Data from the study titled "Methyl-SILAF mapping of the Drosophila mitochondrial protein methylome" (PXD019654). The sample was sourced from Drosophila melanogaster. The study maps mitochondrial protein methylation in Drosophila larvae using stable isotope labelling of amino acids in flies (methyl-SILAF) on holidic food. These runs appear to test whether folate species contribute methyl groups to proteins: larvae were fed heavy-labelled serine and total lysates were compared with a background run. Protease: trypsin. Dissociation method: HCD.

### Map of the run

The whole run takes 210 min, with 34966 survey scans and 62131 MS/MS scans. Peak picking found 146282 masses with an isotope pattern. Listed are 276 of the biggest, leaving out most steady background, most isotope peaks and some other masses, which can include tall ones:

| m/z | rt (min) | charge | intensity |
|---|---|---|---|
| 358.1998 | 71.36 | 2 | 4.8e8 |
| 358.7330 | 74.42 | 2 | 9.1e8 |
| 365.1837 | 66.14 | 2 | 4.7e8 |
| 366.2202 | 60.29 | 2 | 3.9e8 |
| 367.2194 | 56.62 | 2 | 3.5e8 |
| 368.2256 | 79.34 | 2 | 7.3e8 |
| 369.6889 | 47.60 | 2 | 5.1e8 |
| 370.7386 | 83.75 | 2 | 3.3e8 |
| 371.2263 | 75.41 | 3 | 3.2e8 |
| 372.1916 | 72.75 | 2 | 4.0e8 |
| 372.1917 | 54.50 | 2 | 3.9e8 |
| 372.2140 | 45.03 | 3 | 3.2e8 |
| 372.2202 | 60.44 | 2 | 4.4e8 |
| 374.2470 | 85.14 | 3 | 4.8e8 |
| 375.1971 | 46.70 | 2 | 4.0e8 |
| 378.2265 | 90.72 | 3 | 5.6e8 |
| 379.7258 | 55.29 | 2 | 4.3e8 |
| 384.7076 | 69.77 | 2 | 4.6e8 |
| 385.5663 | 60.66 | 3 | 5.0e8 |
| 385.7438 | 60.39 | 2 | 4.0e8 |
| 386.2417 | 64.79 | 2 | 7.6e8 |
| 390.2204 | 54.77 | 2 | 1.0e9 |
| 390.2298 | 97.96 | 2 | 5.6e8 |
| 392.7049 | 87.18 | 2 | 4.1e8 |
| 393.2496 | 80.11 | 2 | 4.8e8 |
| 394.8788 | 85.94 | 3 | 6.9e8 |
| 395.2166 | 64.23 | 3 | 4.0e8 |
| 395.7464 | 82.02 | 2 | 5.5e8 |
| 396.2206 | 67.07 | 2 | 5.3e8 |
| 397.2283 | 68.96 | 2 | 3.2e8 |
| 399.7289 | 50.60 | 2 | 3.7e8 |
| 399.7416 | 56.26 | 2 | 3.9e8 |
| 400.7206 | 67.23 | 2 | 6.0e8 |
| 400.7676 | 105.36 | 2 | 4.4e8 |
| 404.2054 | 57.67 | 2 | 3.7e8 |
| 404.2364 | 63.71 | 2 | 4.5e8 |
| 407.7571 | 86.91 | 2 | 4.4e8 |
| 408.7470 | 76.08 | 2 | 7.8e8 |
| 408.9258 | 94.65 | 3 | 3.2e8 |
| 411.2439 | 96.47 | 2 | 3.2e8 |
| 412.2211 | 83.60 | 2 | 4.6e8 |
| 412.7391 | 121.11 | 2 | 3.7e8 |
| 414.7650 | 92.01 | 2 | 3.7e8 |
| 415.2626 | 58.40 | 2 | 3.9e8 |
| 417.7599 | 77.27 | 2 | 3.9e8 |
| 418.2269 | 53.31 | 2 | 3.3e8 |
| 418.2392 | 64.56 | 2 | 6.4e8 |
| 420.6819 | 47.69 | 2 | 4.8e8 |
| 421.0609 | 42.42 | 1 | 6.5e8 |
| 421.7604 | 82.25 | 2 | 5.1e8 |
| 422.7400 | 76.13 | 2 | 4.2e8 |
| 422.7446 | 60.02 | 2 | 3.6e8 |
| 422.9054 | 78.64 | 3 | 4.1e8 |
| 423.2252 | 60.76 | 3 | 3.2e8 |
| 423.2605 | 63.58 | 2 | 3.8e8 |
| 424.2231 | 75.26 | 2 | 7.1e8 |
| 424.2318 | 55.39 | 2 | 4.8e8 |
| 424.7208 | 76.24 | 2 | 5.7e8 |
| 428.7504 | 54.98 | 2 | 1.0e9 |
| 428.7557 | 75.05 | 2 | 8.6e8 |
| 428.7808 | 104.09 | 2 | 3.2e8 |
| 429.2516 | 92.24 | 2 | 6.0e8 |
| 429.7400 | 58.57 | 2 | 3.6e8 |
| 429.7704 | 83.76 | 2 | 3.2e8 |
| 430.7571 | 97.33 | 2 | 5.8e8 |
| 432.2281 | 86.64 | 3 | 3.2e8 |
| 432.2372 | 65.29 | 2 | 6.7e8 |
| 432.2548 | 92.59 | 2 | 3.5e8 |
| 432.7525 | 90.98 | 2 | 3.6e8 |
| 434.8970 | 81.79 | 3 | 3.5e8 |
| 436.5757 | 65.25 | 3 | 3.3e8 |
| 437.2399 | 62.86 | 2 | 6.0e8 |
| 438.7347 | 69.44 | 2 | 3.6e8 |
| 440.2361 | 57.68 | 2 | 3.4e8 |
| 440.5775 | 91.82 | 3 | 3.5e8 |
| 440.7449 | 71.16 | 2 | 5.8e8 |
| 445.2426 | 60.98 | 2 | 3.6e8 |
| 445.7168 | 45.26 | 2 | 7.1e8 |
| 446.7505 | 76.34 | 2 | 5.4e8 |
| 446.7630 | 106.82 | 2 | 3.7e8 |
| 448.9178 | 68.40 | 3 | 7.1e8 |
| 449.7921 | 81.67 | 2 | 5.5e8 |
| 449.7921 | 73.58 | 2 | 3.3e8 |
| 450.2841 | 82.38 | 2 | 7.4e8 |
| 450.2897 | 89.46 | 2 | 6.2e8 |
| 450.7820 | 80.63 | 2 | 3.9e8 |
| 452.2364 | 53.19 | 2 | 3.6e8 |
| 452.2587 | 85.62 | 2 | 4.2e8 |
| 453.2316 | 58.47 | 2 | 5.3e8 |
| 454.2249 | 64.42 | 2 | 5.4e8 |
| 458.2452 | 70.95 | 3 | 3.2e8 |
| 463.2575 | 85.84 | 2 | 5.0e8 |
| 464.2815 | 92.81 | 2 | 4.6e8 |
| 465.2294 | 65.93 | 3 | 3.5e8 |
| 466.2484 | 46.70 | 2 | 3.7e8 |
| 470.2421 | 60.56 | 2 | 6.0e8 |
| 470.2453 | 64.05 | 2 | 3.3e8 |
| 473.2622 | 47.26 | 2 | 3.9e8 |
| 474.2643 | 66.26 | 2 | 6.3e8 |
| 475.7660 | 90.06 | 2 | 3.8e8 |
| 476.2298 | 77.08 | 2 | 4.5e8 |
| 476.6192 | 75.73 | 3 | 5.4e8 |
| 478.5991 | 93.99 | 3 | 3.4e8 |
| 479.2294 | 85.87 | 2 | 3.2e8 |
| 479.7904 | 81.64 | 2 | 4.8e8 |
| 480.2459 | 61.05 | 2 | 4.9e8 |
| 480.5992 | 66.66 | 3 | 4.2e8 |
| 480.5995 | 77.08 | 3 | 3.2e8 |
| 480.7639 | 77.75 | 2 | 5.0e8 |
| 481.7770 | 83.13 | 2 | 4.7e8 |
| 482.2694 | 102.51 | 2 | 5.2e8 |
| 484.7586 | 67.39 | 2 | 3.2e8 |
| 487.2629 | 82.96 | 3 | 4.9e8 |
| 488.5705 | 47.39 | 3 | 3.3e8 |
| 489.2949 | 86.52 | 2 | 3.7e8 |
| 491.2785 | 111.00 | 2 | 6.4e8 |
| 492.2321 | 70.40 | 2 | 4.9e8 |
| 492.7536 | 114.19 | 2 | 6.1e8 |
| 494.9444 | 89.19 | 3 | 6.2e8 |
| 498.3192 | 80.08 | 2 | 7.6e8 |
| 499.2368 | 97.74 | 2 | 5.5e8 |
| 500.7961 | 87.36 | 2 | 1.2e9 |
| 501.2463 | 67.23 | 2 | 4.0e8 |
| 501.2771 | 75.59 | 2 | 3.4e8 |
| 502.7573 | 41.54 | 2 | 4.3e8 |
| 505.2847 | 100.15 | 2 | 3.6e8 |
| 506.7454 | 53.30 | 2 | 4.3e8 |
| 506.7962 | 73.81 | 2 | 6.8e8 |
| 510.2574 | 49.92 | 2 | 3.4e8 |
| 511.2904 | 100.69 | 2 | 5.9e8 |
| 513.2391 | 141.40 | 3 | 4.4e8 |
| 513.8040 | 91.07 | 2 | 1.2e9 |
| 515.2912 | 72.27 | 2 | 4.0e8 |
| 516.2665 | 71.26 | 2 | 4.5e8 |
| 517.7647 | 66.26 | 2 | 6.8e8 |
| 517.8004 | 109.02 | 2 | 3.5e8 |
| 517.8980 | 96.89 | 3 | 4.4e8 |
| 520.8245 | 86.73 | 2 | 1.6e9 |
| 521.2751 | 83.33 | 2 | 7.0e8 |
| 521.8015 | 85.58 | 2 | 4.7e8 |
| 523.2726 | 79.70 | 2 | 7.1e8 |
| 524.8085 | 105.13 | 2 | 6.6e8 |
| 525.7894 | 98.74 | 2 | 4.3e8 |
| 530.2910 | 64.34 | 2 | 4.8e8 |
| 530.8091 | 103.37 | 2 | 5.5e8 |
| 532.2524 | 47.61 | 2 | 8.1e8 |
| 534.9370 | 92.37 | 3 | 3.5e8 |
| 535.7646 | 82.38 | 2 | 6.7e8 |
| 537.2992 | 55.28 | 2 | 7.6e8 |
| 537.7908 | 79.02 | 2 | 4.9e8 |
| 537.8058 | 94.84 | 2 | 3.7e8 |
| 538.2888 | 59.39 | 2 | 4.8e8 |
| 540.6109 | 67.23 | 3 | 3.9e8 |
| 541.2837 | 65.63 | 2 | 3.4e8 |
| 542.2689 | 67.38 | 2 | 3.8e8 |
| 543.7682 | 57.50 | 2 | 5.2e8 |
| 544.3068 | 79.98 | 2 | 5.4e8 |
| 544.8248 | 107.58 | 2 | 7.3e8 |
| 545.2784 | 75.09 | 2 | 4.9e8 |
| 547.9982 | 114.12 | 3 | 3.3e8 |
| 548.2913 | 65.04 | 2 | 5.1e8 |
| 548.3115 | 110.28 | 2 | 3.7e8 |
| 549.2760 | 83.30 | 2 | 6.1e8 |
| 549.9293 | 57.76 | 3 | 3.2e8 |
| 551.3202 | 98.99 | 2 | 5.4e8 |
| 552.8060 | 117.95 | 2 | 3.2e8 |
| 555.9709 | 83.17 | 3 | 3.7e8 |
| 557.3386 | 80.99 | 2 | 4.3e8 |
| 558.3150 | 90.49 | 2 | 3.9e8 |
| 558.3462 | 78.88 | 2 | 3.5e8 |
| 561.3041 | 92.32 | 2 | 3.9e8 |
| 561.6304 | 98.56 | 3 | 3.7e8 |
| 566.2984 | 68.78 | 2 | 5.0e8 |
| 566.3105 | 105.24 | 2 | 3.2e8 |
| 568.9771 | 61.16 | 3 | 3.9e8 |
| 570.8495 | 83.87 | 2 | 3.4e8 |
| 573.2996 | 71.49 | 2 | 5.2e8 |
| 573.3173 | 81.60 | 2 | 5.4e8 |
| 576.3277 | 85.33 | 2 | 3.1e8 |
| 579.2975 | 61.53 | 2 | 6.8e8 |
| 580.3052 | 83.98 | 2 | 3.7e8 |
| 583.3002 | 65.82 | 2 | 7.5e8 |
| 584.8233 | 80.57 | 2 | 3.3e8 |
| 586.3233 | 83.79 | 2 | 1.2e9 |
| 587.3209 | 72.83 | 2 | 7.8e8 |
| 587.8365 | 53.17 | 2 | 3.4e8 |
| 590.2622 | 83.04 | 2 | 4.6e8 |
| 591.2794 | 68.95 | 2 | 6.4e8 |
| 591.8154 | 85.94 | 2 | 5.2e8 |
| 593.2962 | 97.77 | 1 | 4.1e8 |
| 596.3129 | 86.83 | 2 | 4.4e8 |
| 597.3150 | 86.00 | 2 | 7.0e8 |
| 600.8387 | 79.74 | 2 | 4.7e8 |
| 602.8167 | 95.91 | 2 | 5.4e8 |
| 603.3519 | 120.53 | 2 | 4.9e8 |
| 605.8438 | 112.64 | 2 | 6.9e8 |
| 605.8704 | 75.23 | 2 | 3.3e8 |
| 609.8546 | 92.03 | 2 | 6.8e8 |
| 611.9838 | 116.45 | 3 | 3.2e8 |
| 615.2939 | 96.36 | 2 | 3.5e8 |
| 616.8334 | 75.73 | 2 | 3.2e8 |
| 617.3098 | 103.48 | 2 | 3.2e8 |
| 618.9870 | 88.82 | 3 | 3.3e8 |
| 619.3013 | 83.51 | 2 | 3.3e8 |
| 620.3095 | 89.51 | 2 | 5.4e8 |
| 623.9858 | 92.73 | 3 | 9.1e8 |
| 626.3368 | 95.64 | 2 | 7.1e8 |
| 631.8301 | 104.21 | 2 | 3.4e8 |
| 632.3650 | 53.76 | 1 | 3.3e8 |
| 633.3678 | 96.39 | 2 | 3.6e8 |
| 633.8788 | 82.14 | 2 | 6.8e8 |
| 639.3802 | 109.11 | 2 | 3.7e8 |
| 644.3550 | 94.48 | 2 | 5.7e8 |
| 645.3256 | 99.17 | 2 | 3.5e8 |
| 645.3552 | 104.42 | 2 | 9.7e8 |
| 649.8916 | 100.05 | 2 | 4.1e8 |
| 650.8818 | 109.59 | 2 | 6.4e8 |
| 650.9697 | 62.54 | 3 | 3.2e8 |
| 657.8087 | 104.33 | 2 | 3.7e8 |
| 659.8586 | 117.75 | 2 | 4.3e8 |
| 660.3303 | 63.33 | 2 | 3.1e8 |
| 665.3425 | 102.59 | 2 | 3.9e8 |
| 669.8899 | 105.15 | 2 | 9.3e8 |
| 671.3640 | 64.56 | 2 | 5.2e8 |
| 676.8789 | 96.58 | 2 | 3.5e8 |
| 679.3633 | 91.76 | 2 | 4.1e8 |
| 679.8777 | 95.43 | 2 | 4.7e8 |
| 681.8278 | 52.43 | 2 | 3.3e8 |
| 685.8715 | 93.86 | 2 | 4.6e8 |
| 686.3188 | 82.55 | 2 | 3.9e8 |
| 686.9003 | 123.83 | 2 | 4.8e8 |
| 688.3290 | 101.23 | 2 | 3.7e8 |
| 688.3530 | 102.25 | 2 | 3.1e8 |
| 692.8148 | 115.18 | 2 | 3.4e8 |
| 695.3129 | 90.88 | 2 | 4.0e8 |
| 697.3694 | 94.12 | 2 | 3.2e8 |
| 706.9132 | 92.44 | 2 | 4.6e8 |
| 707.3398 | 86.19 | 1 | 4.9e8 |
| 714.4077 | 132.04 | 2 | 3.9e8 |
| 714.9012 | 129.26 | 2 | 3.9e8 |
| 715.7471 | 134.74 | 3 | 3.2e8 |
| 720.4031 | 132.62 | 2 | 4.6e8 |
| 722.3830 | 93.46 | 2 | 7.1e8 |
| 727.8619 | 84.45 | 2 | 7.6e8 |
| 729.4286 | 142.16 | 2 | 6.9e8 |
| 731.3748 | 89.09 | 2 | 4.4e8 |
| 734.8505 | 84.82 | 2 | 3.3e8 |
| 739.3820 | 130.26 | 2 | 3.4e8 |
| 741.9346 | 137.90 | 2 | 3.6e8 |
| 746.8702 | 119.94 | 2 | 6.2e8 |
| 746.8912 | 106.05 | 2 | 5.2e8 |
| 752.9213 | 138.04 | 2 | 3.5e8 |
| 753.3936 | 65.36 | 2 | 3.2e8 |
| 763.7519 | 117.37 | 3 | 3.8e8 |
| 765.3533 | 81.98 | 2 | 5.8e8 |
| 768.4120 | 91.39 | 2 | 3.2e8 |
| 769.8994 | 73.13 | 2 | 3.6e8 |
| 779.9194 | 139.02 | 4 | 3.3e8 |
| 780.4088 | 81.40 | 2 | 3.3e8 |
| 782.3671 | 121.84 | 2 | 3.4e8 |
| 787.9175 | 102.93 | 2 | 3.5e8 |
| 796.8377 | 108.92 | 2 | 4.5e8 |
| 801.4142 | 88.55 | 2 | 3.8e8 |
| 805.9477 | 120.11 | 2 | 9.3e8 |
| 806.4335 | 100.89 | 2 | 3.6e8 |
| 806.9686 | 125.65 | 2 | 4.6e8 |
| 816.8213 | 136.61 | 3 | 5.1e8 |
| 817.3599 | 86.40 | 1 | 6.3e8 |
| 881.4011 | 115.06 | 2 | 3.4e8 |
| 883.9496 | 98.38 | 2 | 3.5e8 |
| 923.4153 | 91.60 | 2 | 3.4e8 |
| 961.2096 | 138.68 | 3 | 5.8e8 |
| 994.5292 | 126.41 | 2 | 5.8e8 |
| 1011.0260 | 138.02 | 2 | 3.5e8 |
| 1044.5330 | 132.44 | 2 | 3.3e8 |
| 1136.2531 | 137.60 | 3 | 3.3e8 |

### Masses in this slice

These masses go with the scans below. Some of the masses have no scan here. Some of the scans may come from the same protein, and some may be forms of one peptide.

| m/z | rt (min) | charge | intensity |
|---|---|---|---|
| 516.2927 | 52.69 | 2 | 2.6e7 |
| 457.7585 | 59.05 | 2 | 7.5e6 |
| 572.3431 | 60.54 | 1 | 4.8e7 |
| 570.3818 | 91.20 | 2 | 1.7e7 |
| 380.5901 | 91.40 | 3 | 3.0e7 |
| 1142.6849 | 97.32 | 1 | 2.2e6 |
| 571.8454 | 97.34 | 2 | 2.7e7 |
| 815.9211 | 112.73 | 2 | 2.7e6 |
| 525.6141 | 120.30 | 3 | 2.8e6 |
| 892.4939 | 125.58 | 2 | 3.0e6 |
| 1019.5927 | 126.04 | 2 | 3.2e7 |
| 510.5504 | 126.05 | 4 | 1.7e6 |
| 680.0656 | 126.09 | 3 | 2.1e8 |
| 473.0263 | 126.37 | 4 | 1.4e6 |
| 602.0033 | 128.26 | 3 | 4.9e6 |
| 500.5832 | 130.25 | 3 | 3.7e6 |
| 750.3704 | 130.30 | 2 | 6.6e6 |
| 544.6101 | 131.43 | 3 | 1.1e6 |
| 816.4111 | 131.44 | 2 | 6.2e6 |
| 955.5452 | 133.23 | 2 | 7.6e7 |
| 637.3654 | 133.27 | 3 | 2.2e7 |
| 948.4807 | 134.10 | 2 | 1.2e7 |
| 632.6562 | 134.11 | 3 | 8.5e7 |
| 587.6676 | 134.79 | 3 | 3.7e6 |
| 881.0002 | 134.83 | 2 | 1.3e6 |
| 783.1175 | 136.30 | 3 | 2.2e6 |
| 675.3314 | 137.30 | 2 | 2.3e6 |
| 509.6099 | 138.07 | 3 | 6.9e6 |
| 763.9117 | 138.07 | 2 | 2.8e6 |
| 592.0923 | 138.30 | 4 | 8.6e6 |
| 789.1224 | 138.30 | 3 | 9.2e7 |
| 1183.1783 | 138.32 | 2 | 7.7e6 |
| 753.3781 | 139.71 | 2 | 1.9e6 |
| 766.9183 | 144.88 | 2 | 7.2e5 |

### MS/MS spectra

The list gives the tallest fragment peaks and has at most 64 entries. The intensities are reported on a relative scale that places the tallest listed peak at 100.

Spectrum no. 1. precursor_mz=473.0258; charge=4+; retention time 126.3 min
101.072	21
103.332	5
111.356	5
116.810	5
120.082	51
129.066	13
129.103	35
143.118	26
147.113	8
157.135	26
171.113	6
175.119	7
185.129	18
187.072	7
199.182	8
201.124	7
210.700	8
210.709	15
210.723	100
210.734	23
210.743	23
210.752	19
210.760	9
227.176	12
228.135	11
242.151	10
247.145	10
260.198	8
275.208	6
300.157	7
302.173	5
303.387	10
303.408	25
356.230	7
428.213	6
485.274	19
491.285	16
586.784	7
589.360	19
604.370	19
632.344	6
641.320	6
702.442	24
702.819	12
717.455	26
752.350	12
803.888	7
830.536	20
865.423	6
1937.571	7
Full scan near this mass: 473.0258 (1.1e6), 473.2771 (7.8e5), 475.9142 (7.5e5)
Match: GAKVEFQDALLLLSEKK
Estimated probability: 99%
Annotated peaks: 147.113 (y1); 275.208 (y2); 491.285 (y4); 604.370 (y5); 717.455 (y6); 830.536 (y7); 129.066 (b2); 356.230 (b4); 485.274 (b5); 632.344 (b6); 129.103 (y1-18); 101.072 (a2); 300.157 (int. DAL); 428.213 (int. QDAL); 120.082 (Imm-F)

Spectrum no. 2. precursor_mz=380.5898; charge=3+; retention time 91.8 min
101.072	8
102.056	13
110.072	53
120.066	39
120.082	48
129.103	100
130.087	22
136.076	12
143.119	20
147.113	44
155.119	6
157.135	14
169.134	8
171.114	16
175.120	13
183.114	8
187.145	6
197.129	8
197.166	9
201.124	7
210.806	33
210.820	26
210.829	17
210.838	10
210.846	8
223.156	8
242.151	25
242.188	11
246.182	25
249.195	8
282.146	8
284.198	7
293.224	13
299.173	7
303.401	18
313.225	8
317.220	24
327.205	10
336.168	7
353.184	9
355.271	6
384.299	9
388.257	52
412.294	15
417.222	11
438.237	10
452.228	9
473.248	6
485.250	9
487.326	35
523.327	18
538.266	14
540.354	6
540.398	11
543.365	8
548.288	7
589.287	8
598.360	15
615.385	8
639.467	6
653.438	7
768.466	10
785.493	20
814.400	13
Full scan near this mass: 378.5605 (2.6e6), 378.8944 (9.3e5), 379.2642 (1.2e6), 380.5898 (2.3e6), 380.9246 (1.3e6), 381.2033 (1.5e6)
Match: LKIGLQVAAVK
Estimated probability: 99%
Annotated peaks: 147.113 (y1); 246.182 (y2); 317.220 (y3); 388.257 (y4); 487.326 (y5); 615.385 (y6); 785.493 (y8); 242.188 (b2); 355.271 (b3); 412.294 (b4); 653.438 (b6); 129.103 (y1-18); 130.087 (y1-17); 598.360 (y6-17); 768.466 (y8-17); 169.134 (b3-18^2+); 384.299 (a4); 242.151 (int. VAA); 284.198 (int. IGL); 299.173 (int. GLQ); 101.072 (Imm-Q)

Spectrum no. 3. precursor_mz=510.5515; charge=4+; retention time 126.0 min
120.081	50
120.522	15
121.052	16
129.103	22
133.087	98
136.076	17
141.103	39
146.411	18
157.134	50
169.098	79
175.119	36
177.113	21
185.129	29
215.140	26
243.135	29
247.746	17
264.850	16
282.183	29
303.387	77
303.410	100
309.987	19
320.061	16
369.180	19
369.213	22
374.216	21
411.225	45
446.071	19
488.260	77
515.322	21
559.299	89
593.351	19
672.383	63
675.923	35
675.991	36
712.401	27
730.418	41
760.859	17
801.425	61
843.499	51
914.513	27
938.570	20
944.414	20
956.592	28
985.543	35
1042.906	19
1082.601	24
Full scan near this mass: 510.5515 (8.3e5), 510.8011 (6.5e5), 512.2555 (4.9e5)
Match: KISSVQSIIPALELANAQR isolated at M+1
Estimated probability: 99%
Annotated peaks: 175.119 (y1); 374.216 (y3); 488.260 (y4); 559.299 (y5); 672.383 (y6); 801.425 (y7); 914.513 (y8); 985.543 (y9); 1082.601 (y10); 515.322 (b5); 730.418 (b7); 843.499 (b8); 956.592 (b9); 712.401 (b7-18); 938.570 (b9-18); 282.183 (int. IPA); 411.225 (int. PALE)

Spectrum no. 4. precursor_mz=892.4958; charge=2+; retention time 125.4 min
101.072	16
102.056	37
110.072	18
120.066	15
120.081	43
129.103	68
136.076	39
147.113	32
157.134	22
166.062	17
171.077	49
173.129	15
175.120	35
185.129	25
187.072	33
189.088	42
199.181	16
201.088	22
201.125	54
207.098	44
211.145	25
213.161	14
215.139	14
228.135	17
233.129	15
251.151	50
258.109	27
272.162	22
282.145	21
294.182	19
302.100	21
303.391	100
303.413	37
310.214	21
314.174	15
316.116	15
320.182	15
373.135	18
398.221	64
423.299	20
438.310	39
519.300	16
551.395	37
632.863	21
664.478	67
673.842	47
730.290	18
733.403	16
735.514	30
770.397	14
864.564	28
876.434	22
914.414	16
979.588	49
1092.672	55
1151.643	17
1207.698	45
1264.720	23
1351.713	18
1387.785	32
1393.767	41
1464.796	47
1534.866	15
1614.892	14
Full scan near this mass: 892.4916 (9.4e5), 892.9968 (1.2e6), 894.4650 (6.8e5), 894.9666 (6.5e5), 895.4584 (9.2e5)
Match: KPLVIIAEDIDGEALST
Estimated probability: 99%
Annotated peaks: 120.066 (y1); 207.098 (y2); 320.182 (y3); 438.310 (b4); 551.395 (b5); 664.478 (b6); 735.514 (b7); 864.564 (b8); 979.588 (b9); 1092.672 (b10); 1207.698 (b11); 1264.720 (b12); 632.863 (b12^2+); 1393.767 (b13); 1464.796 (b14); 102.056 (y1-18); 189.088 (y2-18); 258.109 (int. GEA); 272.162 (int. ALS); 302.100 (int. DGE); 310.214 (int. PLV); 314.174 (int. IAE); 316.116 (int. AED); 373.135 (int. DGEA); 423.299 (int. PLVI)

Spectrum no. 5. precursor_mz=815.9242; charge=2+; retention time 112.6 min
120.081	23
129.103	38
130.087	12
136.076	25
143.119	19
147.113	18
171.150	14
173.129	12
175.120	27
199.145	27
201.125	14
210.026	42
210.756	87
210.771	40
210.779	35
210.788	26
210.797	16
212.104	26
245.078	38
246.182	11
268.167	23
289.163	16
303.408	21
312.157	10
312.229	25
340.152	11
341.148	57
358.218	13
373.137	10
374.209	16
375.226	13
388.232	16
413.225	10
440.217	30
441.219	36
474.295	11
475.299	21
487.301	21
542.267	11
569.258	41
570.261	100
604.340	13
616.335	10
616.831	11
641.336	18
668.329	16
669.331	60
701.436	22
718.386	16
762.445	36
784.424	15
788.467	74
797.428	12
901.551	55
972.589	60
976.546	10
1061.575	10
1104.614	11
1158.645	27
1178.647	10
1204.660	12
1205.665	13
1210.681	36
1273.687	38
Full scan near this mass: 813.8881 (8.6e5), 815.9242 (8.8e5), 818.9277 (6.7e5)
Match: EDIDGEALSTLVVNR
Estimated probability: 99%
Annotated peaks: 175.120 (y1); 289.163 (y2); 388.232 (y3); 487.301 (y4); 701.436 (y6); 788.467 (y7); 901.551 (y8); 972.589 (y9); 1158.645 (y11); 1273.687 (y12); 245.078 (b2); 340.152 (b3-18); 312.229 (int. LVV); 373.137 (int. DGEA)

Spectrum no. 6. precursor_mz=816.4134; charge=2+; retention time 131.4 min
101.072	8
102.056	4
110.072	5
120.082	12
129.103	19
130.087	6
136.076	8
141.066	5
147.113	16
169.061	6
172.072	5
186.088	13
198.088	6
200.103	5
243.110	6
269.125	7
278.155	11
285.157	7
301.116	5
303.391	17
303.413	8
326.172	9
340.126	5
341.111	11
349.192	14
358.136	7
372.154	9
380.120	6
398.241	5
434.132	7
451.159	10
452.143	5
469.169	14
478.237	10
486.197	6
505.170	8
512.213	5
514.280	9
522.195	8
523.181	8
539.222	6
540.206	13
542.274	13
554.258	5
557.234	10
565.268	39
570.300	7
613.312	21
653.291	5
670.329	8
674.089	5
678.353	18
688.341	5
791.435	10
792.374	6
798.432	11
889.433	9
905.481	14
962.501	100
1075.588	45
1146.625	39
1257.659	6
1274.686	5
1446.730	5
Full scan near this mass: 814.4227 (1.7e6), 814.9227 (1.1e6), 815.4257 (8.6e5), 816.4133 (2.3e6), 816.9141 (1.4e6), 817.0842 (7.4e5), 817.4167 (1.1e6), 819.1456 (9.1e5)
Match: ANGDQAIGNLISEAMK
Estimated probability: 99%
Annotated peaks: 147.113 (y1); 278.155 (y2); 349.192 (y3); 478.237 (y4); 565.268 (y5); 678.353 (y6); 791.435 (y7); 905.481 (y8); 962.501 (y9); 1075.588 (y10); 1146.625 (y11); 1274.686 (y12); 1446.730 (y14); 186.088 (b2); 243.110 (b3); 358.136 (b4); 486.197 (b5); 557.234 (b6); 129.103 (y1-18); 130.087 (y1-17); 1257.659 (y12-17); 169.061 (b2-17); 340.126 (b4-18); 341.111 (b4-17); 469.169 (b5-17); 539.222 (b6-18); 540.206 (b6-17); 653.291 (b7-17); 172.072 (int. NG); 200.103 (int. QA); 285.157 (int. IGN); 301.116 (int. GDQ); 372.154 (int. GDQA); 398.241 (int. IGNL); 101.072 (Imm-Q); 102.056 (Imm-E)

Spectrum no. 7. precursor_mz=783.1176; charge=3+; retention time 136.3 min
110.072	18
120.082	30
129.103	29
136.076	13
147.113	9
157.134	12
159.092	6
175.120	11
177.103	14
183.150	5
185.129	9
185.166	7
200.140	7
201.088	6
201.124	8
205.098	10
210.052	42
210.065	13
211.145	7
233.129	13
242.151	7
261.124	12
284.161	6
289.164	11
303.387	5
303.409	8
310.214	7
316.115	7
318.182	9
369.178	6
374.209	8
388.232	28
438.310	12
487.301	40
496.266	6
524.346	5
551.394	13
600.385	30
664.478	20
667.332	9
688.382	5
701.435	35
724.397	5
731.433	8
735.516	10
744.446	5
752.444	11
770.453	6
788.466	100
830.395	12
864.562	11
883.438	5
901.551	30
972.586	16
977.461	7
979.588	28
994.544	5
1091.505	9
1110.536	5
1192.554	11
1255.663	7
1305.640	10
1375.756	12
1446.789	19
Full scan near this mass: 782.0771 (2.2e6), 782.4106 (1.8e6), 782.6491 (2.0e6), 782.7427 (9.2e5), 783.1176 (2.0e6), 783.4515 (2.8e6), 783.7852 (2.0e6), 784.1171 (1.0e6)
Relative to scan 4, the neutral mass is about 563.35 Da heavier. Shared peaks include that scan's b4, b5, b6, b7, b8 and b9.
Match: KPLVIIAEDID(-h2o)GEALSTLVVNR
Estimated probability: 65%
Other possibilities: KPLVIIAEDIDGE(-h2o)ALSTLVVNR, probability 20%
Annotated peaks (first sequence): 175.120 (y1); 289.164 (y2); 388.232 (y3); 487.301 (y4); 600.385 (y5); 701.435 (y6); 788.466 (y7); 901.551 (y8); 972.586 (y9); 1255.663 (y12); 438.310 (b4); 551.394 (b5); 664.478 (b6); 735.516 (b7); 864.562 (b8); 979.588 (b9); 1375.756 (b13); 688.382 (b13^2+); 1446.789 (b14); 770.453 (y7-18); 211.145 (b4-17^2+); 157.134 (int. IA-28); 185.129 (int. IA); 201.088 (int. AE); 201.124 (int. LS); 310.214 (int. PLV); 316.115 (int. AED)

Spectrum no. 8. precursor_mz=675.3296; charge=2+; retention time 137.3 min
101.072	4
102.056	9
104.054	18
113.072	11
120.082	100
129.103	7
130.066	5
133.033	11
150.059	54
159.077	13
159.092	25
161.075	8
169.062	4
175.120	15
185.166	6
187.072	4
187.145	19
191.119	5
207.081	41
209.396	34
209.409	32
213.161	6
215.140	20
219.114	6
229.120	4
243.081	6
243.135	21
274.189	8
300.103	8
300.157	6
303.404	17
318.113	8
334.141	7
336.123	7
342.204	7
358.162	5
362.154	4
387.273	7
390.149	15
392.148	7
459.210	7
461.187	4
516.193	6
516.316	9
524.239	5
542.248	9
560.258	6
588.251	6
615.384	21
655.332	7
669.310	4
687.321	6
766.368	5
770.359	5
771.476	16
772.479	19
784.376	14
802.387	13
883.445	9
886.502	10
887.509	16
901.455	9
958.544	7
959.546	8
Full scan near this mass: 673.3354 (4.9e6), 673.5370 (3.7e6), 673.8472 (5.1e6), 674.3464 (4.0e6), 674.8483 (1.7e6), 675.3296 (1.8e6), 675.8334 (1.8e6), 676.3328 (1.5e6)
Match: TLTDELEVIEGM
Estimated probability: 99%
Annotated peaks: 150.059 (y1); 207.081 (y2); 336.123 (y3); 215.140 (b2); 560.258 (b5); 802.387 (b7); 901.455 (b8); 318.113 (y3-18); 542.248 (b5-18); 655.332 (b6-18); 784.376 (b7-18); 883.445 (b8-18); 187.145 (a2); 300.157 (int. IEG); 342.204 (int. LEV); 358.162 (int. DEL); 459.210 (int. LTDE); 102.056 (Imm-E); 104.054 (Imm-M)

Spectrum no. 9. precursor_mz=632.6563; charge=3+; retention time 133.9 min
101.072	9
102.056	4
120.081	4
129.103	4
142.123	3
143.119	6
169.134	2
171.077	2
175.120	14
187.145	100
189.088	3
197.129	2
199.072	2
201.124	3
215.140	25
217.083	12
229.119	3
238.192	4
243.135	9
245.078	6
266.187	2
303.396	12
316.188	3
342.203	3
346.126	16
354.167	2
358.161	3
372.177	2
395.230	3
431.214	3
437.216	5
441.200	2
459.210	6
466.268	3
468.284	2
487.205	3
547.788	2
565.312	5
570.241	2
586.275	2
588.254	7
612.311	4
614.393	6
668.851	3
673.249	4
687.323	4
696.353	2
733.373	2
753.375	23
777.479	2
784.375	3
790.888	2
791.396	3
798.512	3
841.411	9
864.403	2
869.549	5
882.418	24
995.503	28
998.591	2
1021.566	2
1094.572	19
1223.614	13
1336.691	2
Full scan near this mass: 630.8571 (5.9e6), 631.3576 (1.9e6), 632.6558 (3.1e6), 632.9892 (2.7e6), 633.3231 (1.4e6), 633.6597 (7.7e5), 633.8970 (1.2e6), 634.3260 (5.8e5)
Against scan 8, this peptide measures about 546.30 Da heavier. Shared peaks include that scan's b2. Moved by the same mass: that scan's y1 to 696.353 (y5 here), y2 to 753.375 (y6 here), y3 to 882.418 (y7 here).
Match: TLTDELEVIEGMKFDR
Estimated probability: 99%
Annotated peaks: 175.120 (y1); 437.216 (y3); 565.312 (y4); 696.353 (y5); 753.375 (y6); 882.418 (y7); 995.503 (y8); 1094.572 (y9); 547.788 (y9^2+); 1223.614 (y10); 612.311 (y10^2+); 1336.691 (y11); 668.851 (y11^2+); 733.373 (y12^2+); 790.888 (y13^2+); 841.411 (y14^2+); 215.140 (b2); 316.188 (b3); 431.214 (b4); 864.403 (y7-18); 197.129 (b2-18); 784.375 (b7-18); 187.145 (a2); 189.088 (int. TD-28); 199.072 (int. TD-18); 201.124 (int. EV-28); 217.083 (int. TD); 229.119 (int. EV); 243.135 (int. EL); 245.078 (int. DE); 342.203 (int. LEV); 346.126 (int. TDE); 354.167 (int. ELE-18); 358.161 (int. DEL); 372.177 (int. ELE); 459.210 (int. LTDE); 487.205 (int. DELE); 102.056 (Imm-E); 120.081 (Imm-F); 791.396 (y13^2+ isotope)

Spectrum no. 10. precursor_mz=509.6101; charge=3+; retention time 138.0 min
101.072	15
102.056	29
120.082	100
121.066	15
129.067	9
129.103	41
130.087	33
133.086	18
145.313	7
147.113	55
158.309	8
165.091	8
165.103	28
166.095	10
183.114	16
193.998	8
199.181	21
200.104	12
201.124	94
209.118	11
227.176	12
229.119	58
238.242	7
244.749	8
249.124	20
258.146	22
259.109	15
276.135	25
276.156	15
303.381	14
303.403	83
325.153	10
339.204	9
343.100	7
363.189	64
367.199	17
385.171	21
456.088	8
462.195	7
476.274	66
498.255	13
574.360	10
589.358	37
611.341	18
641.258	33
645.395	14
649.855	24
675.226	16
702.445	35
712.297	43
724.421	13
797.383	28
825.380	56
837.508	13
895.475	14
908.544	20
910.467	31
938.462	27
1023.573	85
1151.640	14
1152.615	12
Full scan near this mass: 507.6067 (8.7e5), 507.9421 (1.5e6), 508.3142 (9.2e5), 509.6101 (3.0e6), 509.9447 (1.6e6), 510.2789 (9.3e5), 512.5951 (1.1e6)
Match: VEFQDALLLLSEK plus a sodium ion in place of a proton (+21.982 Da), site not determined
Estimated probability: 90%
Annotated peaks: 147.113 (y1); 276.156 (y2); 363.189 (y3); 476.274 (y4); 589.358 (y5); 702.445 (y6); 1023.573 (y9); 1151.640 (y10); 649.855 (y11^2+); 229.119 (b2); 641.258 (b5); 712.297 (b6); 825.380 (b7); 938.462 (b8); 129.103 (y1-18); 130.087 (y1-17); 258.146 (y2-18); 201.124 (a2); 797.383 (a7); 910.467 (a8); 199.181 (int. LL-28); 227.176 (int. LL); 276.135 (int. FQ); 101.072 (Imm-Q); 102.056 (Imm-E); 120.082 (Imm-F)

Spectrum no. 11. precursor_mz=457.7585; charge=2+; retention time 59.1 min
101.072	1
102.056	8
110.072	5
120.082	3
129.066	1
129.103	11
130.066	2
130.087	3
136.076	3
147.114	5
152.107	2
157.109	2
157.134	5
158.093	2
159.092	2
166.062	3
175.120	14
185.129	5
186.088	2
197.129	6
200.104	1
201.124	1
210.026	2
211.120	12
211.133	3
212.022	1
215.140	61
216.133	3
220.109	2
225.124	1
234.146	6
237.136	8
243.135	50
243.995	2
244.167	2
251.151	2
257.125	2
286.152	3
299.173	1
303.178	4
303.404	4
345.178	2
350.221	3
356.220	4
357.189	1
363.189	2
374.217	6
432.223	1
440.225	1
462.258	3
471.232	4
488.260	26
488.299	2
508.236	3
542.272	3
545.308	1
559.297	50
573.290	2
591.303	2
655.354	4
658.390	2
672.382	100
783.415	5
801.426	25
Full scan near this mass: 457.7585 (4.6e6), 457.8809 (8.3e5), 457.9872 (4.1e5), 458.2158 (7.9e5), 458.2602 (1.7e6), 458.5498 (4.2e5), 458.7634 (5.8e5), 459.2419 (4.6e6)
Match: LELANAQR
Estimated probability: 99%
Annotated peaks: 175.120 (y1); 303.178 (y2); 374.217 (y3); 488.260 (y4); 559.297 (y5); 672.382 (y6); 801.426 (y7); 243.135 (b2); 356.220 (b3); 157.109 (y1-18); 158.093 (y1-17); 286.152 (y2-17); 357.189 (y3-17); 471.232 (y4-17); 542.272 (y5-17); 655.354 (y6-17); 783.415 (y7-18); 225.124 (b2-18); 215.140 (a2); 157.134 (int. LA-28); 185.129 (int. LA); 186.088 (int. AN); 200.104 (int. AQ); 257.125 (int. ANA); 299.173 (int. LAN); 101.072 (Imm-Q); 102.056 (Imm-E)

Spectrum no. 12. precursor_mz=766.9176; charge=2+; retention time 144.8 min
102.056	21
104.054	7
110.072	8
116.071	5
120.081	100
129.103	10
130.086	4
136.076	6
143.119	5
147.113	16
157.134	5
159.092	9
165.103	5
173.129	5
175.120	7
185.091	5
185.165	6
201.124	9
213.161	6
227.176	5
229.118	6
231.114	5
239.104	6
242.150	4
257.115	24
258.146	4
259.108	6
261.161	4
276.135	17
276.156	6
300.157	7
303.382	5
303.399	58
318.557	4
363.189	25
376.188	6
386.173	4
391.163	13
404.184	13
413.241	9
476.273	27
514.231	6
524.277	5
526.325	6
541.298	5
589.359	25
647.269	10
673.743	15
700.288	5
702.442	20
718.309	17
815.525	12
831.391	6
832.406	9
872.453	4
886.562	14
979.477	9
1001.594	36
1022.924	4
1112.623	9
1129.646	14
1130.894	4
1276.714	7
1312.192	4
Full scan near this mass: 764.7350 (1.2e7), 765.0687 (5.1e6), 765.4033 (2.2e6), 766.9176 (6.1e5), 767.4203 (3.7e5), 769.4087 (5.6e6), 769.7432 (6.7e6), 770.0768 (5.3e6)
Against scan 10, the neutral mass is about 6.01 Da heavier. Recurring here: that scan's y1, y2, y3, y4, y5 and y6. Shifted by that mass: that scan's b5 to 647.269, b6 to 718.309, b7 to 831.391.
Match: (fo)-VEFQDALLLLSEK
Estimated probability: 85%
Annotated peaks: 147.113 (y1); 276.156 (y2); 363.189 (y3); 476.273 (y4); 589.359 (y5); 702.442 (y6); 815.525 (y7); 886.562 (y8); 1001.594 (y9); 1129.646 (y10); 1276.714 (y11); 257.115 (b2); 404.184 (b3); 647.269 (b5); 718.309 (b6); 831.391 (b7); 129.103 (y1-18); 130.086 (y1-17); 258.146 (y2-18); 1112.623 (y10-17); 239.104 (b2-18); 386.173 (b3-18); 514.231 (b4-18); 700.288 (b6-18); 229.118 (a2); 376.188 (a3); 173.129 (int. LS-28); 201.124 (int. LS); 227.176 (int. LL); 276.135 (int. FQ); 300.157 (int. DAL); 391.163 (int. FQD); 413.241 (int. DALL); 102.056 (Imm-E); 120.081 (Imm-F)

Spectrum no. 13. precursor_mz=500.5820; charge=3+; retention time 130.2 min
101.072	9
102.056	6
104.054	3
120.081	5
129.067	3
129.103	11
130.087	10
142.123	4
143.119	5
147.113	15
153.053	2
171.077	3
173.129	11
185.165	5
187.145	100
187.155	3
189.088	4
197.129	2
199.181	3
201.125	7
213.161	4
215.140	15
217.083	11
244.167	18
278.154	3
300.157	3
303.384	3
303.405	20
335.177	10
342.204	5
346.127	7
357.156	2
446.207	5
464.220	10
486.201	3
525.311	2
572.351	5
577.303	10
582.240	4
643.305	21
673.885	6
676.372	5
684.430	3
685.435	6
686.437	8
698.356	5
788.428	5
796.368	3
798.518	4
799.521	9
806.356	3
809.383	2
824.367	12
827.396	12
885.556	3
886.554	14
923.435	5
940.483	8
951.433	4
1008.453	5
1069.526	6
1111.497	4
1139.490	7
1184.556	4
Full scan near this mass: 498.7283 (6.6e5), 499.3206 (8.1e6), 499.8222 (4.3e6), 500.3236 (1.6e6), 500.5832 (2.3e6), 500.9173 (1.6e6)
Against scan 9, this peptide measures about 396.22 Da lighter. Shared peaks include that scan's b2. Shifted by that mass, divided by the ion's charge: that scan's y10 to 827.396 (y7 here), y11 to 940.483 (y8 here), y14^2+ to 643.305 (y11^2+ here).
Match: TLTDELEVIEGMK plus a sodium ion in place of a proton (+21.982 Da), site not determined
Estimated probability: 90%
Annotated peaks: 147.113 (y1); 278.154 (y2); 335.177 (y3); 464.220 (y4); 577.303 (y5); 676.372 (y6); 827.396 (y7); 940.483 (y8); 1069.526 (y9); 1184.556 (y10); 643.305 (y11^2+); 215.140 (b2); 824.367 (b7); 923.435 (b8); 129.103 (y1-18); 130.087 (y1-17); 446.207 (y4-18); 809.383 (y7-18); 197.129 (b2-18); 806.356 (b7-18); 187.145 (a2); 796.368 (a7); 185.165 (int. VI-28); 189.088 (int. TD-28); 213.161 (int. VI); 217.083 (int. TD); 300.157 (int. IEG); 342.204 (int. VIE); 346.127 (int. TDE); 102.056 (Imm-E); 104.054 (Imm-M)

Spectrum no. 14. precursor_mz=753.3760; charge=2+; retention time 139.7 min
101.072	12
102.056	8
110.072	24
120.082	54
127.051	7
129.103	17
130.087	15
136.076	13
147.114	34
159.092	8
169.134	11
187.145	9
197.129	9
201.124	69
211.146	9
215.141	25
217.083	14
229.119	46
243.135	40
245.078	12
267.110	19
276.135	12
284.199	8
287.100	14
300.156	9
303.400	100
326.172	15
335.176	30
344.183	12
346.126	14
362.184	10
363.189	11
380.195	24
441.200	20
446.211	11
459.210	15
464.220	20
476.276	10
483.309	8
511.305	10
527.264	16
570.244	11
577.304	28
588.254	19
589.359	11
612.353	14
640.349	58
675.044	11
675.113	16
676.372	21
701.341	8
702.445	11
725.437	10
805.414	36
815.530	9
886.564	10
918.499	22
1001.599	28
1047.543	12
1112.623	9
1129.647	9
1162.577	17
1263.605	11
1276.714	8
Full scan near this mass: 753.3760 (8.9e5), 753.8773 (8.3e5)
Against scan 13, this peptide measures about 6.01 Da heavier. Recurring here: scan 13's y1, y3, y4, y5 and y6.
Match: (fo)-TLTDELEVIEGMK
Estimated probability: 85%
Annotated peaks: 147.114 (y1); 335.176 (y3); 464.220 (y4); 577.304 (y5); 676.372 (y6); 805.414 (y7); 918.499 (y8); 1047.543 (y9); 1162.577 (y10); 243.135 (b2); 344.183 (b3); 459.210 (b4); 588.254 (b5); 701.341 (b6); 129.103 (y1-18); 130.087 (y1-17); 446.211 (y4-18); 326.172 (b3-18); 441.200 (b4-18); 570.244 (b5-18); 102.056 (a1); 215.141 (a2); 300.156 (int. IEG); 346.126 (int. TDE)

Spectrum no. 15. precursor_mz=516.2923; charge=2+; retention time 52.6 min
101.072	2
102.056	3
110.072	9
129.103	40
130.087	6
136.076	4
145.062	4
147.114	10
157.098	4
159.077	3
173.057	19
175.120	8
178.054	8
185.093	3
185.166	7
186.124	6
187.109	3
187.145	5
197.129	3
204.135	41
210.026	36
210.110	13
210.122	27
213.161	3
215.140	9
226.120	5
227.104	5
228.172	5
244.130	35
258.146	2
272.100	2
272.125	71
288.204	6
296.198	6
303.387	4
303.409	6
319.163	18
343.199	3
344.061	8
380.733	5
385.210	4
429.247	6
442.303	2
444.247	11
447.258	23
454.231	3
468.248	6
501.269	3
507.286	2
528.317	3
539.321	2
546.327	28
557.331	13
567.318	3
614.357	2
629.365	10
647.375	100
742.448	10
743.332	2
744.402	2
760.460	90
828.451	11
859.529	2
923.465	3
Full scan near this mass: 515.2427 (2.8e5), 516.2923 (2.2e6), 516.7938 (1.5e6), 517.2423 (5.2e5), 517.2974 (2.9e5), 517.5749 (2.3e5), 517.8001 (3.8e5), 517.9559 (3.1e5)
Match: DGVITVKDGK
Estimated probability: 99%
Annotated peaks: 147.114 (y1); 204.135 (y2); 319.163 (y3); 447.258 (y4); 546.327 (y5); 647.375 (y6); 760.460 (y7); 380.733 (y7^2+); 859.529 (y8); 173.057 (b2); 272.125 (b3); 385.210 (b4); 828.451 (b8); 129.103 (y1-18); 130.087 (y1-17); 186.124 (y2-18); 187.109 (y2-17); 429.247 (y4-18); 528.317 (y5-18); 629.365 (y6-18); 742.448 (y7-18); 468.248 (b5-18); 567.318 (b6-18); 145.062 (a2); 244.130 (a3); 507.286 (p-18^2+); 157.098 (int. GV); 185.166 (int. VI-28); 187.145 (int. IT-28); 197.129 (int. IT-18); 213.161 (int. VI); 215.140 (int. IT); 228.172 (int. VK); 343.199 (int. VKD); 442.303 (int. ITVK); 444.247 (int. TVKD)

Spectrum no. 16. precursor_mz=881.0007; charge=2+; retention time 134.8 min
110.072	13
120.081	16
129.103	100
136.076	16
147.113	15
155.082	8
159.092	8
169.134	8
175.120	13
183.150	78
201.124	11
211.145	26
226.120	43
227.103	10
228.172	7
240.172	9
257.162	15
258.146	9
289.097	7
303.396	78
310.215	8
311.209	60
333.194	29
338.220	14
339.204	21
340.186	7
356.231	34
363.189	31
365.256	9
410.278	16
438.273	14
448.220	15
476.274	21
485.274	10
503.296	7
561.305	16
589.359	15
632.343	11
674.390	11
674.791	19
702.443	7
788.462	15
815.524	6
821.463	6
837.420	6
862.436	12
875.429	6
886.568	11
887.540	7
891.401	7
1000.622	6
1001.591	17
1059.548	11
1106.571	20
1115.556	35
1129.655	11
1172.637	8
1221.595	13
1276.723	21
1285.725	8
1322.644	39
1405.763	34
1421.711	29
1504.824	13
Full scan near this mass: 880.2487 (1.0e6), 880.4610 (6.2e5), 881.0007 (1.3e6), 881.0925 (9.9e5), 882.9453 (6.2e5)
Compared with scan 1, this peptide measures about 128.09 Da lighter. The peaks in common include scan 1's b4, b5, b6 and y1. Moved by the same mass: that scan's y4 to 363.189 (y3 here), y5 to 476.274 (y4 here), y6 to 589.359 (y5 here), y7 to 702.443 (y6 here).
Match: GAKVEFQDALLLLSEK
Estimated probability: 99%
Annotated peaks: 147.113 (y1); 363.189 (y3); 476.274 (y4); 589.359 (y5); 702.443 (y6); 815.524 (y7); 886.568 (y8); 1001.591 (y9); 1129.655 (y10); 1276.723 (y11); 1405.763 (y12); 1504.824 (y13); 257.162 (b3); 356.231 (b4); 485.274 (b5); 632.343 (b6); 875.429 (b8); 1059.548 (b10); 1172.637 (b11); 1285.725 (b12); 129.103 (y1-18); 258.146 (y2-18); 338.220 (b4-18); 339.204 (b4-17); 120.081 (Imm-F)
Apparently also in the isolation window: AGPIVTDNGNFLLDWK, charge 2, m/z 880.46; its peaks: 226.120 (b3); 333.194 (y2); 438.273 (b5); 448.220 (y3); 561.305 (y4); 674.390 (y5); 821.463 (y6); 1106.571 (y9); 1221.595 (y10); 1322.644 (y11); 1421.711 (y12)

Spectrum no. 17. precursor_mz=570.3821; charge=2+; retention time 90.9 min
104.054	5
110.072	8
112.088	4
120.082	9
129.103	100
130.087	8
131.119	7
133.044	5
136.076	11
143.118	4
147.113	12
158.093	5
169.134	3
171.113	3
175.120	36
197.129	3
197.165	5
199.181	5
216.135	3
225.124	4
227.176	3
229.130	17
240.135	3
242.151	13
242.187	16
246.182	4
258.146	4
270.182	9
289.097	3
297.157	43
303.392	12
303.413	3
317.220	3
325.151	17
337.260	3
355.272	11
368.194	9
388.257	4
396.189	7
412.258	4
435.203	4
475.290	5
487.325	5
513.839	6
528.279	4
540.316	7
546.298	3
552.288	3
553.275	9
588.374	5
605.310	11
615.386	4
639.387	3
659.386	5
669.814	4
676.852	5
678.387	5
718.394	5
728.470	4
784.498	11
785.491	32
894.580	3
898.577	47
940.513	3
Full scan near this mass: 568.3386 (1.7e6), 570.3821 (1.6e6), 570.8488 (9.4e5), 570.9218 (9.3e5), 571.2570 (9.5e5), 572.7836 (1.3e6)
The same neutral mass as scan 2, at another charge. Recurring here: that scan's b3, y1, y2, y3, y4, y5, y6 and y8.
Match: LKIGLQVAAVK
Estimated probability: 99%
Annotated peaks: 147.113 (y1); 246.182 (y2); 317.220 (y3); 388.257 (y4); 487.325 (y5); 615.386 (y6); 728.470 (y7); 785.491 (y8); 898.577 (y9); 513.839 (y10^2+); 242.187 (b2); 355.272 (b3); 894.580 (b9); 129.103 (y1-18); 130.087 (y1-17); 337.260 (b3-18); 242.151 (int. VAA); 412.258 (int. IGLQ)

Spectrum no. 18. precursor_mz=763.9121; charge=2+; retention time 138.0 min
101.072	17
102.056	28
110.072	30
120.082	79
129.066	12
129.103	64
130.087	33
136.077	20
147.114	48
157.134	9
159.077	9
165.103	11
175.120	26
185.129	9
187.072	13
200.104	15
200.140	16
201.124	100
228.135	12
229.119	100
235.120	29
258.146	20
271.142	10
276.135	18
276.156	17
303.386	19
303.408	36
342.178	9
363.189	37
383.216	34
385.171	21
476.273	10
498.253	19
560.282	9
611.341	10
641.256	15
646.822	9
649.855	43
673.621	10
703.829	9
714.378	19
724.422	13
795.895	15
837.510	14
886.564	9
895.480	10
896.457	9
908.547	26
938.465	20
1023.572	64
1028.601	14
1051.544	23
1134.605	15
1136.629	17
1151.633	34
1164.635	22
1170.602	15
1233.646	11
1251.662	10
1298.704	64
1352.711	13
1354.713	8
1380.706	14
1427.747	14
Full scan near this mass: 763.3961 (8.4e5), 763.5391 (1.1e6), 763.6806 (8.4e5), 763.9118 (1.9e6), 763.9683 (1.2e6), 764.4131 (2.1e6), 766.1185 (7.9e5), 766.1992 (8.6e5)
Same neutral mass as scan 10, at another charge and at about the same time. The peaks in common include that scan's b8, y1, y2, y3, y4, y9, y10 and y11^2+.
Match: VEFQDALLLLSEK with a sodium ion in place of a proton (+21.982 Da) (unlocalised)
Estimated probability: 90%
Annotated peaks: 147.114 (y1); 276.156 (y2); 363.189 (y3); 476.273 (y4); 886.564 (y8); 1023.572 (y9); 1151.633 (y10); 1298.704 (y11); 649.855 (y11^2+); 1427.747 (y12); 714.378 (y12^2+); 229.119 (b2); 641.256 (b5); 938.465 (b8); 1051.544 (b9); 1164.635 (b10); 1251.662 (b11); 1380.706 (b12); 129.103 (y1-18); 130.087 (y1-17); 258.146 (y2-18); 1134.605 (y10-17); 1233.646 (b11-18); 201.124 (a2); 1352.711 (a12); 157.134 (int. AL-28); 185.129 (int. AL); 276.135 (int. FQ); 101.072 (Imm-Q); 102.056 (Imm-E); 120.082 (Imm-F)

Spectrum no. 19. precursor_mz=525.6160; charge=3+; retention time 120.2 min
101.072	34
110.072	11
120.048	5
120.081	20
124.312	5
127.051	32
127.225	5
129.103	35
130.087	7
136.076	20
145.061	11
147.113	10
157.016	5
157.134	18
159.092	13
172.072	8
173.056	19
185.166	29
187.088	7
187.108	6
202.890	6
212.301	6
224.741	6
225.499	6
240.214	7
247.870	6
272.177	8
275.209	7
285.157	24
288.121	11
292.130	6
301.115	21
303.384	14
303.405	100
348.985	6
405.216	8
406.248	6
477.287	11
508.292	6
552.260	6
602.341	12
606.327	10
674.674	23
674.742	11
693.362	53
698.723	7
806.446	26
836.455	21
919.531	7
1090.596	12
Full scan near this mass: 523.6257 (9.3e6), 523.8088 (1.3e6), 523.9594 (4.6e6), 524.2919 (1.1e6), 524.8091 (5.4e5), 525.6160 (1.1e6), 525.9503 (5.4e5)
Match: GDQAIGNLISEAMKK
Estimated probability: 99%
Annotated peaks: 147.113 (y1); 275.209 (y2); 406.248 (y3); 477.287 (y4); 606.327 (y5); 693.362 (y6); 806.446 (y7); 919.531 (y8); 1090.596 (y10); 602.341 (y11^2+); 173.056 (b2); 301.115 (b3); 129.103 (y1-18); 130.087 (y1-17); 145.061 (a2); 285.157 (int. IGN); 288.121 (int. SEA); 101.072 (Imm-Q)

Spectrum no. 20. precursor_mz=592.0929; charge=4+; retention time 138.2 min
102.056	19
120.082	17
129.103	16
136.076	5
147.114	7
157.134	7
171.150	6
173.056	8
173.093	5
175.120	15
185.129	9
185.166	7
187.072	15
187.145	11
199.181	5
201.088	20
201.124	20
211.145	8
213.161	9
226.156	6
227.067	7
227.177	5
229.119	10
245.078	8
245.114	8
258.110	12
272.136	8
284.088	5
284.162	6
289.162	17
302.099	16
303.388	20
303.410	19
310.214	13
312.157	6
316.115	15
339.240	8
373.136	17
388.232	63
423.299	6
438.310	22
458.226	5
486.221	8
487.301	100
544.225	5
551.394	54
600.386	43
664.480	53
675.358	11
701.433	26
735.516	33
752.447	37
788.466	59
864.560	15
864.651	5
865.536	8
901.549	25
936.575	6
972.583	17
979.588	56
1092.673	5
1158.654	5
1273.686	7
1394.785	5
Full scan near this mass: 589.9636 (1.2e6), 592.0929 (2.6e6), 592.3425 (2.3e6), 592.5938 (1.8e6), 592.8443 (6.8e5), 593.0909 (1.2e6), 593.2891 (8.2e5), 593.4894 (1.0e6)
Against scan 4, this peptide measures about 581.37 Da heavier. The peaks in common include that scan's b4, b5, b6, b7, b8, b9 and b10. Shifted by that mass: that scan's y1 to 701.433 (y6 here), y2 to 788.466 (y7 here), y3 to 901.549 (y8 here).
Match: KPLVIIAEDIDGEALSTLVVNR
Estimated probability: 99%
Annotated peaks: 175.120 (y1); 289.162 (y2); 388.232 (y3); 487.301 (y4); 600.386 (y5); 701.433 (y6); 788.466 (y7); 901.549 (y8); 972.583 (y9); 1158.654 (y11); 1273.686 (y12); 226.156 (b2); 339.240 (b3); 438.310 (b4); 551.394 (b5); 664.480 (b6); 735.516 (b7); 864.560 (b8); 979.588 (b9); 1092.673 (b10); 272.136 (y2-17); 211.145 (b4-17^2+); 157.134 (int. IA-28); 173.056 (int. DG); 173.093 (int. AE-28); 185.129 (int. IA); 185.166 (int. LV-28); 187.072 (int. GE); 199.181 (int. II-28); 201.088 (int. AE); 201.124 (int. LS); 213.161 (int. LV); 227.067 (int. ED-18); 227.177 (int. II); 229.119 (int. DI); 245.078 (int. ED); 258.110 (int. GEA); 284.088 (int. DGE-18); 302.099 (int. DGE); 310.214 (int. PLV); 316.115 (int. AED); 373.136 (int. DGEA); 423.299 (int. PLVI); 102.056 (Imm-E)

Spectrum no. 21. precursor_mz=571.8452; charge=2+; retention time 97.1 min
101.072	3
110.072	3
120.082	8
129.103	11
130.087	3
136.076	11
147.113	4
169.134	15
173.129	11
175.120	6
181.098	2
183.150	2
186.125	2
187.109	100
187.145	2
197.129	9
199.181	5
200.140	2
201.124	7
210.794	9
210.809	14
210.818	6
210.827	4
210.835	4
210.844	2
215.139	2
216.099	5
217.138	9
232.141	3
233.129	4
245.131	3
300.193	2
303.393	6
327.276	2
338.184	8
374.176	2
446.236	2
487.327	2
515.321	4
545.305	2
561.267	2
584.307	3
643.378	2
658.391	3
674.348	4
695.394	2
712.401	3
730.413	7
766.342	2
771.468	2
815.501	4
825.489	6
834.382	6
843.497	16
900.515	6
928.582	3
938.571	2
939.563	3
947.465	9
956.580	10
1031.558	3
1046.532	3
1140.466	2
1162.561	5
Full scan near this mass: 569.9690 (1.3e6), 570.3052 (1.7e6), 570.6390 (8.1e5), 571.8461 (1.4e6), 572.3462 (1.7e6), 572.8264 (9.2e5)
Match: KISSVQSIIPA
Estimated probability: 99%
Annotated peaks: 187.109 (y2); 300.193 (y3); 515.321 (b5); 643.378 (b6); 730.413 (b7); 843.497 (b8); 956.580 (b9); 712.401 (b7-18); 825.489 (b8-18); 938.571 (b9-18); 939.563 (b9-17); 487.327 (a5); 815.501 (a8); 928.582 (a9); 101.072 (Imm-Q)

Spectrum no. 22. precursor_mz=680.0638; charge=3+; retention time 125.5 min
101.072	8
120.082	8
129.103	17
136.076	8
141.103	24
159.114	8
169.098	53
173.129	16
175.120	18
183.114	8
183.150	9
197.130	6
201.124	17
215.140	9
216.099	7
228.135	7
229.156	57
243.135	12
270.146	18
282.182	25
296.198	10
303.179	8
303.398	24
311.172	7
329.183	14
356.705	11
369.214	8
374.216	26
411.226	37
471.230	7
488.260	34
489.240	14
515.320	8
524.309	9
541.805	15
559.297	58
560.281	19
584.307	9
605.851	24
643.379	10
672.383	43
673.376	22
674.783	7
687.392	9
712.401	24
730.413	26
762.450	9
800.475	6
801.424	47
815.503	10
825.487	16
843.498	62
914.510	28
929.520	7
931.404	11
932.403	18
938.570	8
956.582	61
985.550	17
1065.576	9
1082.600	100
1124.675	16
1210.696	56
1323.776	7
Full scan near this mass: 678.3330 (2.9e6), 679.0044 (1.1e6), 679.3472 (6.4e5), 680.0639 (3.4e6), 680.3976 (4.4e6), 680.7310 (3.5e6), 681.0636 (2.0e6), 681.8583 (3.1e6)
Against scan 21, the neutral mass is about 895.49 Da heavier. Recurring here: that scan's b5, b6, b7, b8 and b9. Shifted by that mass: scan 21's y2 to 1082.600 (y10 here).
Match: KISSVQSIIPALELANAQR
Estimated probability: 99%
Annotated peaks: 175.120 (y1); 303.179 (y2); 374.216 (y3); 488.260 (y4); 559.297 (y5); 672.383 (y6); 801.424 (y7); 914.510 (y8); 985.550 (y9); 1082.600 (y10); 541.805 (y10^2+); 515.320 (b5); 643.379 (b6); 730.413 (b7); 843.498 (b8); 956.582 (b9); 1124.675 (b11); 471.230 (y4-17); 1065.576 (y10-17); 712.401 (b7-18); 356.705 (b7-18^2+); 825.487 (b8-18); 938.570 (b9-18); 815.503 (a8); 141.103 (int. PA-28); 169.098 (int. PA); 173.129 (int. IS-28); 183.114 (int. IS-18); 201.124 (int. IS); 215.140 (int. LE-28); 216.099 (int. QS); 228.135 (int. VQ); 243.135 (int. LE); 282.182 (int. IPA); 311.172 (int. QSI-18); 329.183 (int. QSI); 411.226 (int. PALE); 524.309 (int. PALEL); 101.072 (Imm-Q)

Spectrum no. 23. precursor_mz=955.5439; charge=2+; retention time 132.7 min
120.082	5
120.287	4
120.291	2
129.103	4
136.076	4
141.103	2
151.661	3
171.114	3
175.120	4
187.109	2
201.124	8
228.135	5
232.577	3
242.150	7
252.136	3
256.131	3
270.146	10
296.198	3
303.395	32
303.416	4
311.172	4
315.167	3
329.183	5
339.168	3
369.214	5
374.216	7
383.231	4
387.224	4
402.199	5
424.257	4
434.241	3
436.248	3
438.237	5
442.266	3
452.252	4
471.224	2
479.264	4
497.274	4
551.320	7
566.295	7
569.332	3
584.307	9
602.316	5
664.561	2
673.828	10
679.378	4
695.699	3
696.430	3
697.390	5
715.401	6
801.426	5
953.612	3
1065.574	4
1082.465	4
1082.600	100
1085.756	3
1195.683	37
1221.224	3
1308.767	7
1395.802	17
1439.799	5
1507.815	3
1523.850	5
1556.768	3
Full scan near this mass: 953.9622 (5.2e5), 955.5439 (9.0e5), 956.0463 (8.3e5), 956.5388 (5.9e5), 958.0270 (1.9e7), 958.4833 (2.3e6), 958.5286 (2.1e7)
Against scan 22, this peptide measures about 128.10 Da lighter. Shared peaks include that scan's y1, y3, y7 and y10. Shifted by that mass: that scan's b5 to 387.224 (b4 here), b7 to 602.316 (b6 here), b8 to 715.401 (b7 here).
Match: ISSVQSIIPALELANAQR
Estimated probability: 99%
Annotated peaks: 175.120 (y1); 374.216 (y3); 801.426 (y7); 1082.600 (y10); 1195.683 (y11); 1308.767 (y12); 1395.802 (y13); 1523.850 (y14); 201.124 (b2); 387.224 (b4); 602.316 (b6); 715.401 (b7); 1065.574 (y10-17); 270.146 (b3-18); 369.214 (b4-18); 497.274 (b5-18); 584.307 (b6-18); 697.390 (b7-18); 187.109 (int. SV); 228.135 (int. VQ); 311.172 (int. QSI-18); 315.167 (int. SVQ); 329.183 (int. QSI); 402.199 (int. SSVQ); 442.266 (int. QSII)

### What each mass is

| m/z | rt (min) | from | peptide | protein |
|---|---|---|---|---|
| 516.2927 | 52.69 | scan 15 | DGVITVKDGK | Hsp60A (or a close relative) |
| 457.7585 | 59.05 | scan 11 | LELANAQR | Hsp60A (or a close relative) |
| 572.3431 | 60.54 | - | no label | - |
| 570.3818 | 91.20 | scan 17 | LKIGLQVAAVK | Hsp60A |
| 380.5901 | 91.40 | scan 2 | LKIGLQVAAVK | Hsp60A |
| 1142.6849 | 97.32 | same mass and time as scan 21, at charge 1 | KISSVQSIIPA | Hsp60A |
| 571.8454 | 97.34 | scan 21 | KISSVQSIIPA | Hsp60A |
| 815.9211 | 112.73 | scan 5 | EDIDGEALSTLVVNR | Hsp60A |
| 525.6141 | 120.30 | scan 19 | GDQAIGNLISEAMKK | Hsp60A |
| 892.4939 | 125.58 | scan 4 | KPLVIIAEDIDGEALST | Hsp60A |
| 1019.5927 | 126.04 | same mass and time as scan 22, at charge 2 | KISSVQSIIPALELANAQR | Hsp60A |
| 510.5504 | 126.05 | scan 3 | KISSVQSIIPALELANAQR isolated at M+1 | Hsp60A |
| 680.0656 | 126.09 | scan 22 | KISSVQSIIPALELANAQR | Hsp60A |
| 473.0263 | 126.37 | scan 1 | GAKVEFQDALLLLSEKK | Hsp60A |
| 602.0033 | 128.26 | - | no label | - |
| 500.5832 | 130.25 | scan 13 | TLTDELEVIEGMK + a sodium ion in place of a proton (+21.982 Da) (site open) | Hsp60A |
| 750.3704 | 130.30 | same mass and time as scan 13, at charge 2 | TLTDELEVIEGMK and a sodium ion in place of a proton (+21.982 Da), position not fixed by the fragments | Hsp60A |
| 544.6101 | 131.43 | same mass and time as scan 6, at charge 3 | ANGDQAIGNLISEAMK | Hsp60A |
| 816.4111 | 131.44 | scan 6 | ANGDQAIGNLISEAMK | Hsp60A |
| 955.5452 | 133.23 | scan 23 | ISSVQSIIPALELANAQR | Hsp60A |
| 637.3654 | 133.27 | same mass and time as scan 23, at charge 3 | ISSVQSIIPALELANAQR | Hsp60A |
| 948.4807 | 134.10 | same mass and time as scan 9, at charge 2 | TLTDELEVIEGMKFDR | Hsp60A |
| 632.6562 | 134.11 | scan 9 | TLTDELEVIEGMKFDR | Hsp60A |
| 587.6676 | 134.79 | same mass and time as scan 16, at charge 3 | GAKVEFQDALLLLSEK | Hsp60A |
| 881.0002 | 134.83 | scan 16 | GAKVEFQDALLLLSEK | Hsp60A |
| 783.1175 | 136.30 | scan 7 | KPLVIIAEDID(-h2o)GEALSTLVVNR (site uncertain) | Hsp60A |
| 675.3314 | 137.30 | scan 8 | TLTDELEVIEGM | Hsp60A |
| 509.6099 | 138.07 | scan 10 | VEFQDALLLLSEK with a sodium ion in place of a proton (+21.982 Da) (unlocalised) | Hsp60A |
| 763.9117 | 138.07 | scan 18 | VEFQDALLLLSEK and a sodium ion in place of a proton (+21.982 Da), position not fixed by the fragments | Hsp60A |
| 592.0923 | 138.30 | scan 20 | KPLVIIAEDIDGEALSTLVVNR | Hsp60A |
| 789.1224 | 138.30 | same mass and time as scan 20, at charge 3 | KPLVIIAEDIDGEALSTLVVNR | Hsp60A |
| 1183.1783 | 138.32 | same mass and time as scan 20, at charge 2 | KPLVIIAEDIDGEALSTLVVNR | Hsp60A |
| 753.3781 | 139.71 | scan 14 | (fo)-TLTDELEVIEGMK | Hsp60A |
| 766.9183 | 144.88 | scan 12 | (fo)-VEFQDALLLLSEK | Hsp60A |

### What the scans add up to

- Scans 1, 2, 3, 4, 5, 6, 7, 8, 9, 10, 11, 12, 13, 14, 15, 16, 17, 18, 19, 20, 21, 22 and 23: 17 peptides of Heat shock protein 60A (Hsp60A, O02649). These scans cover residues 172-188, 192-217 and 230-297 of its 573 residues. 2 of the peptides could also come from a close relative.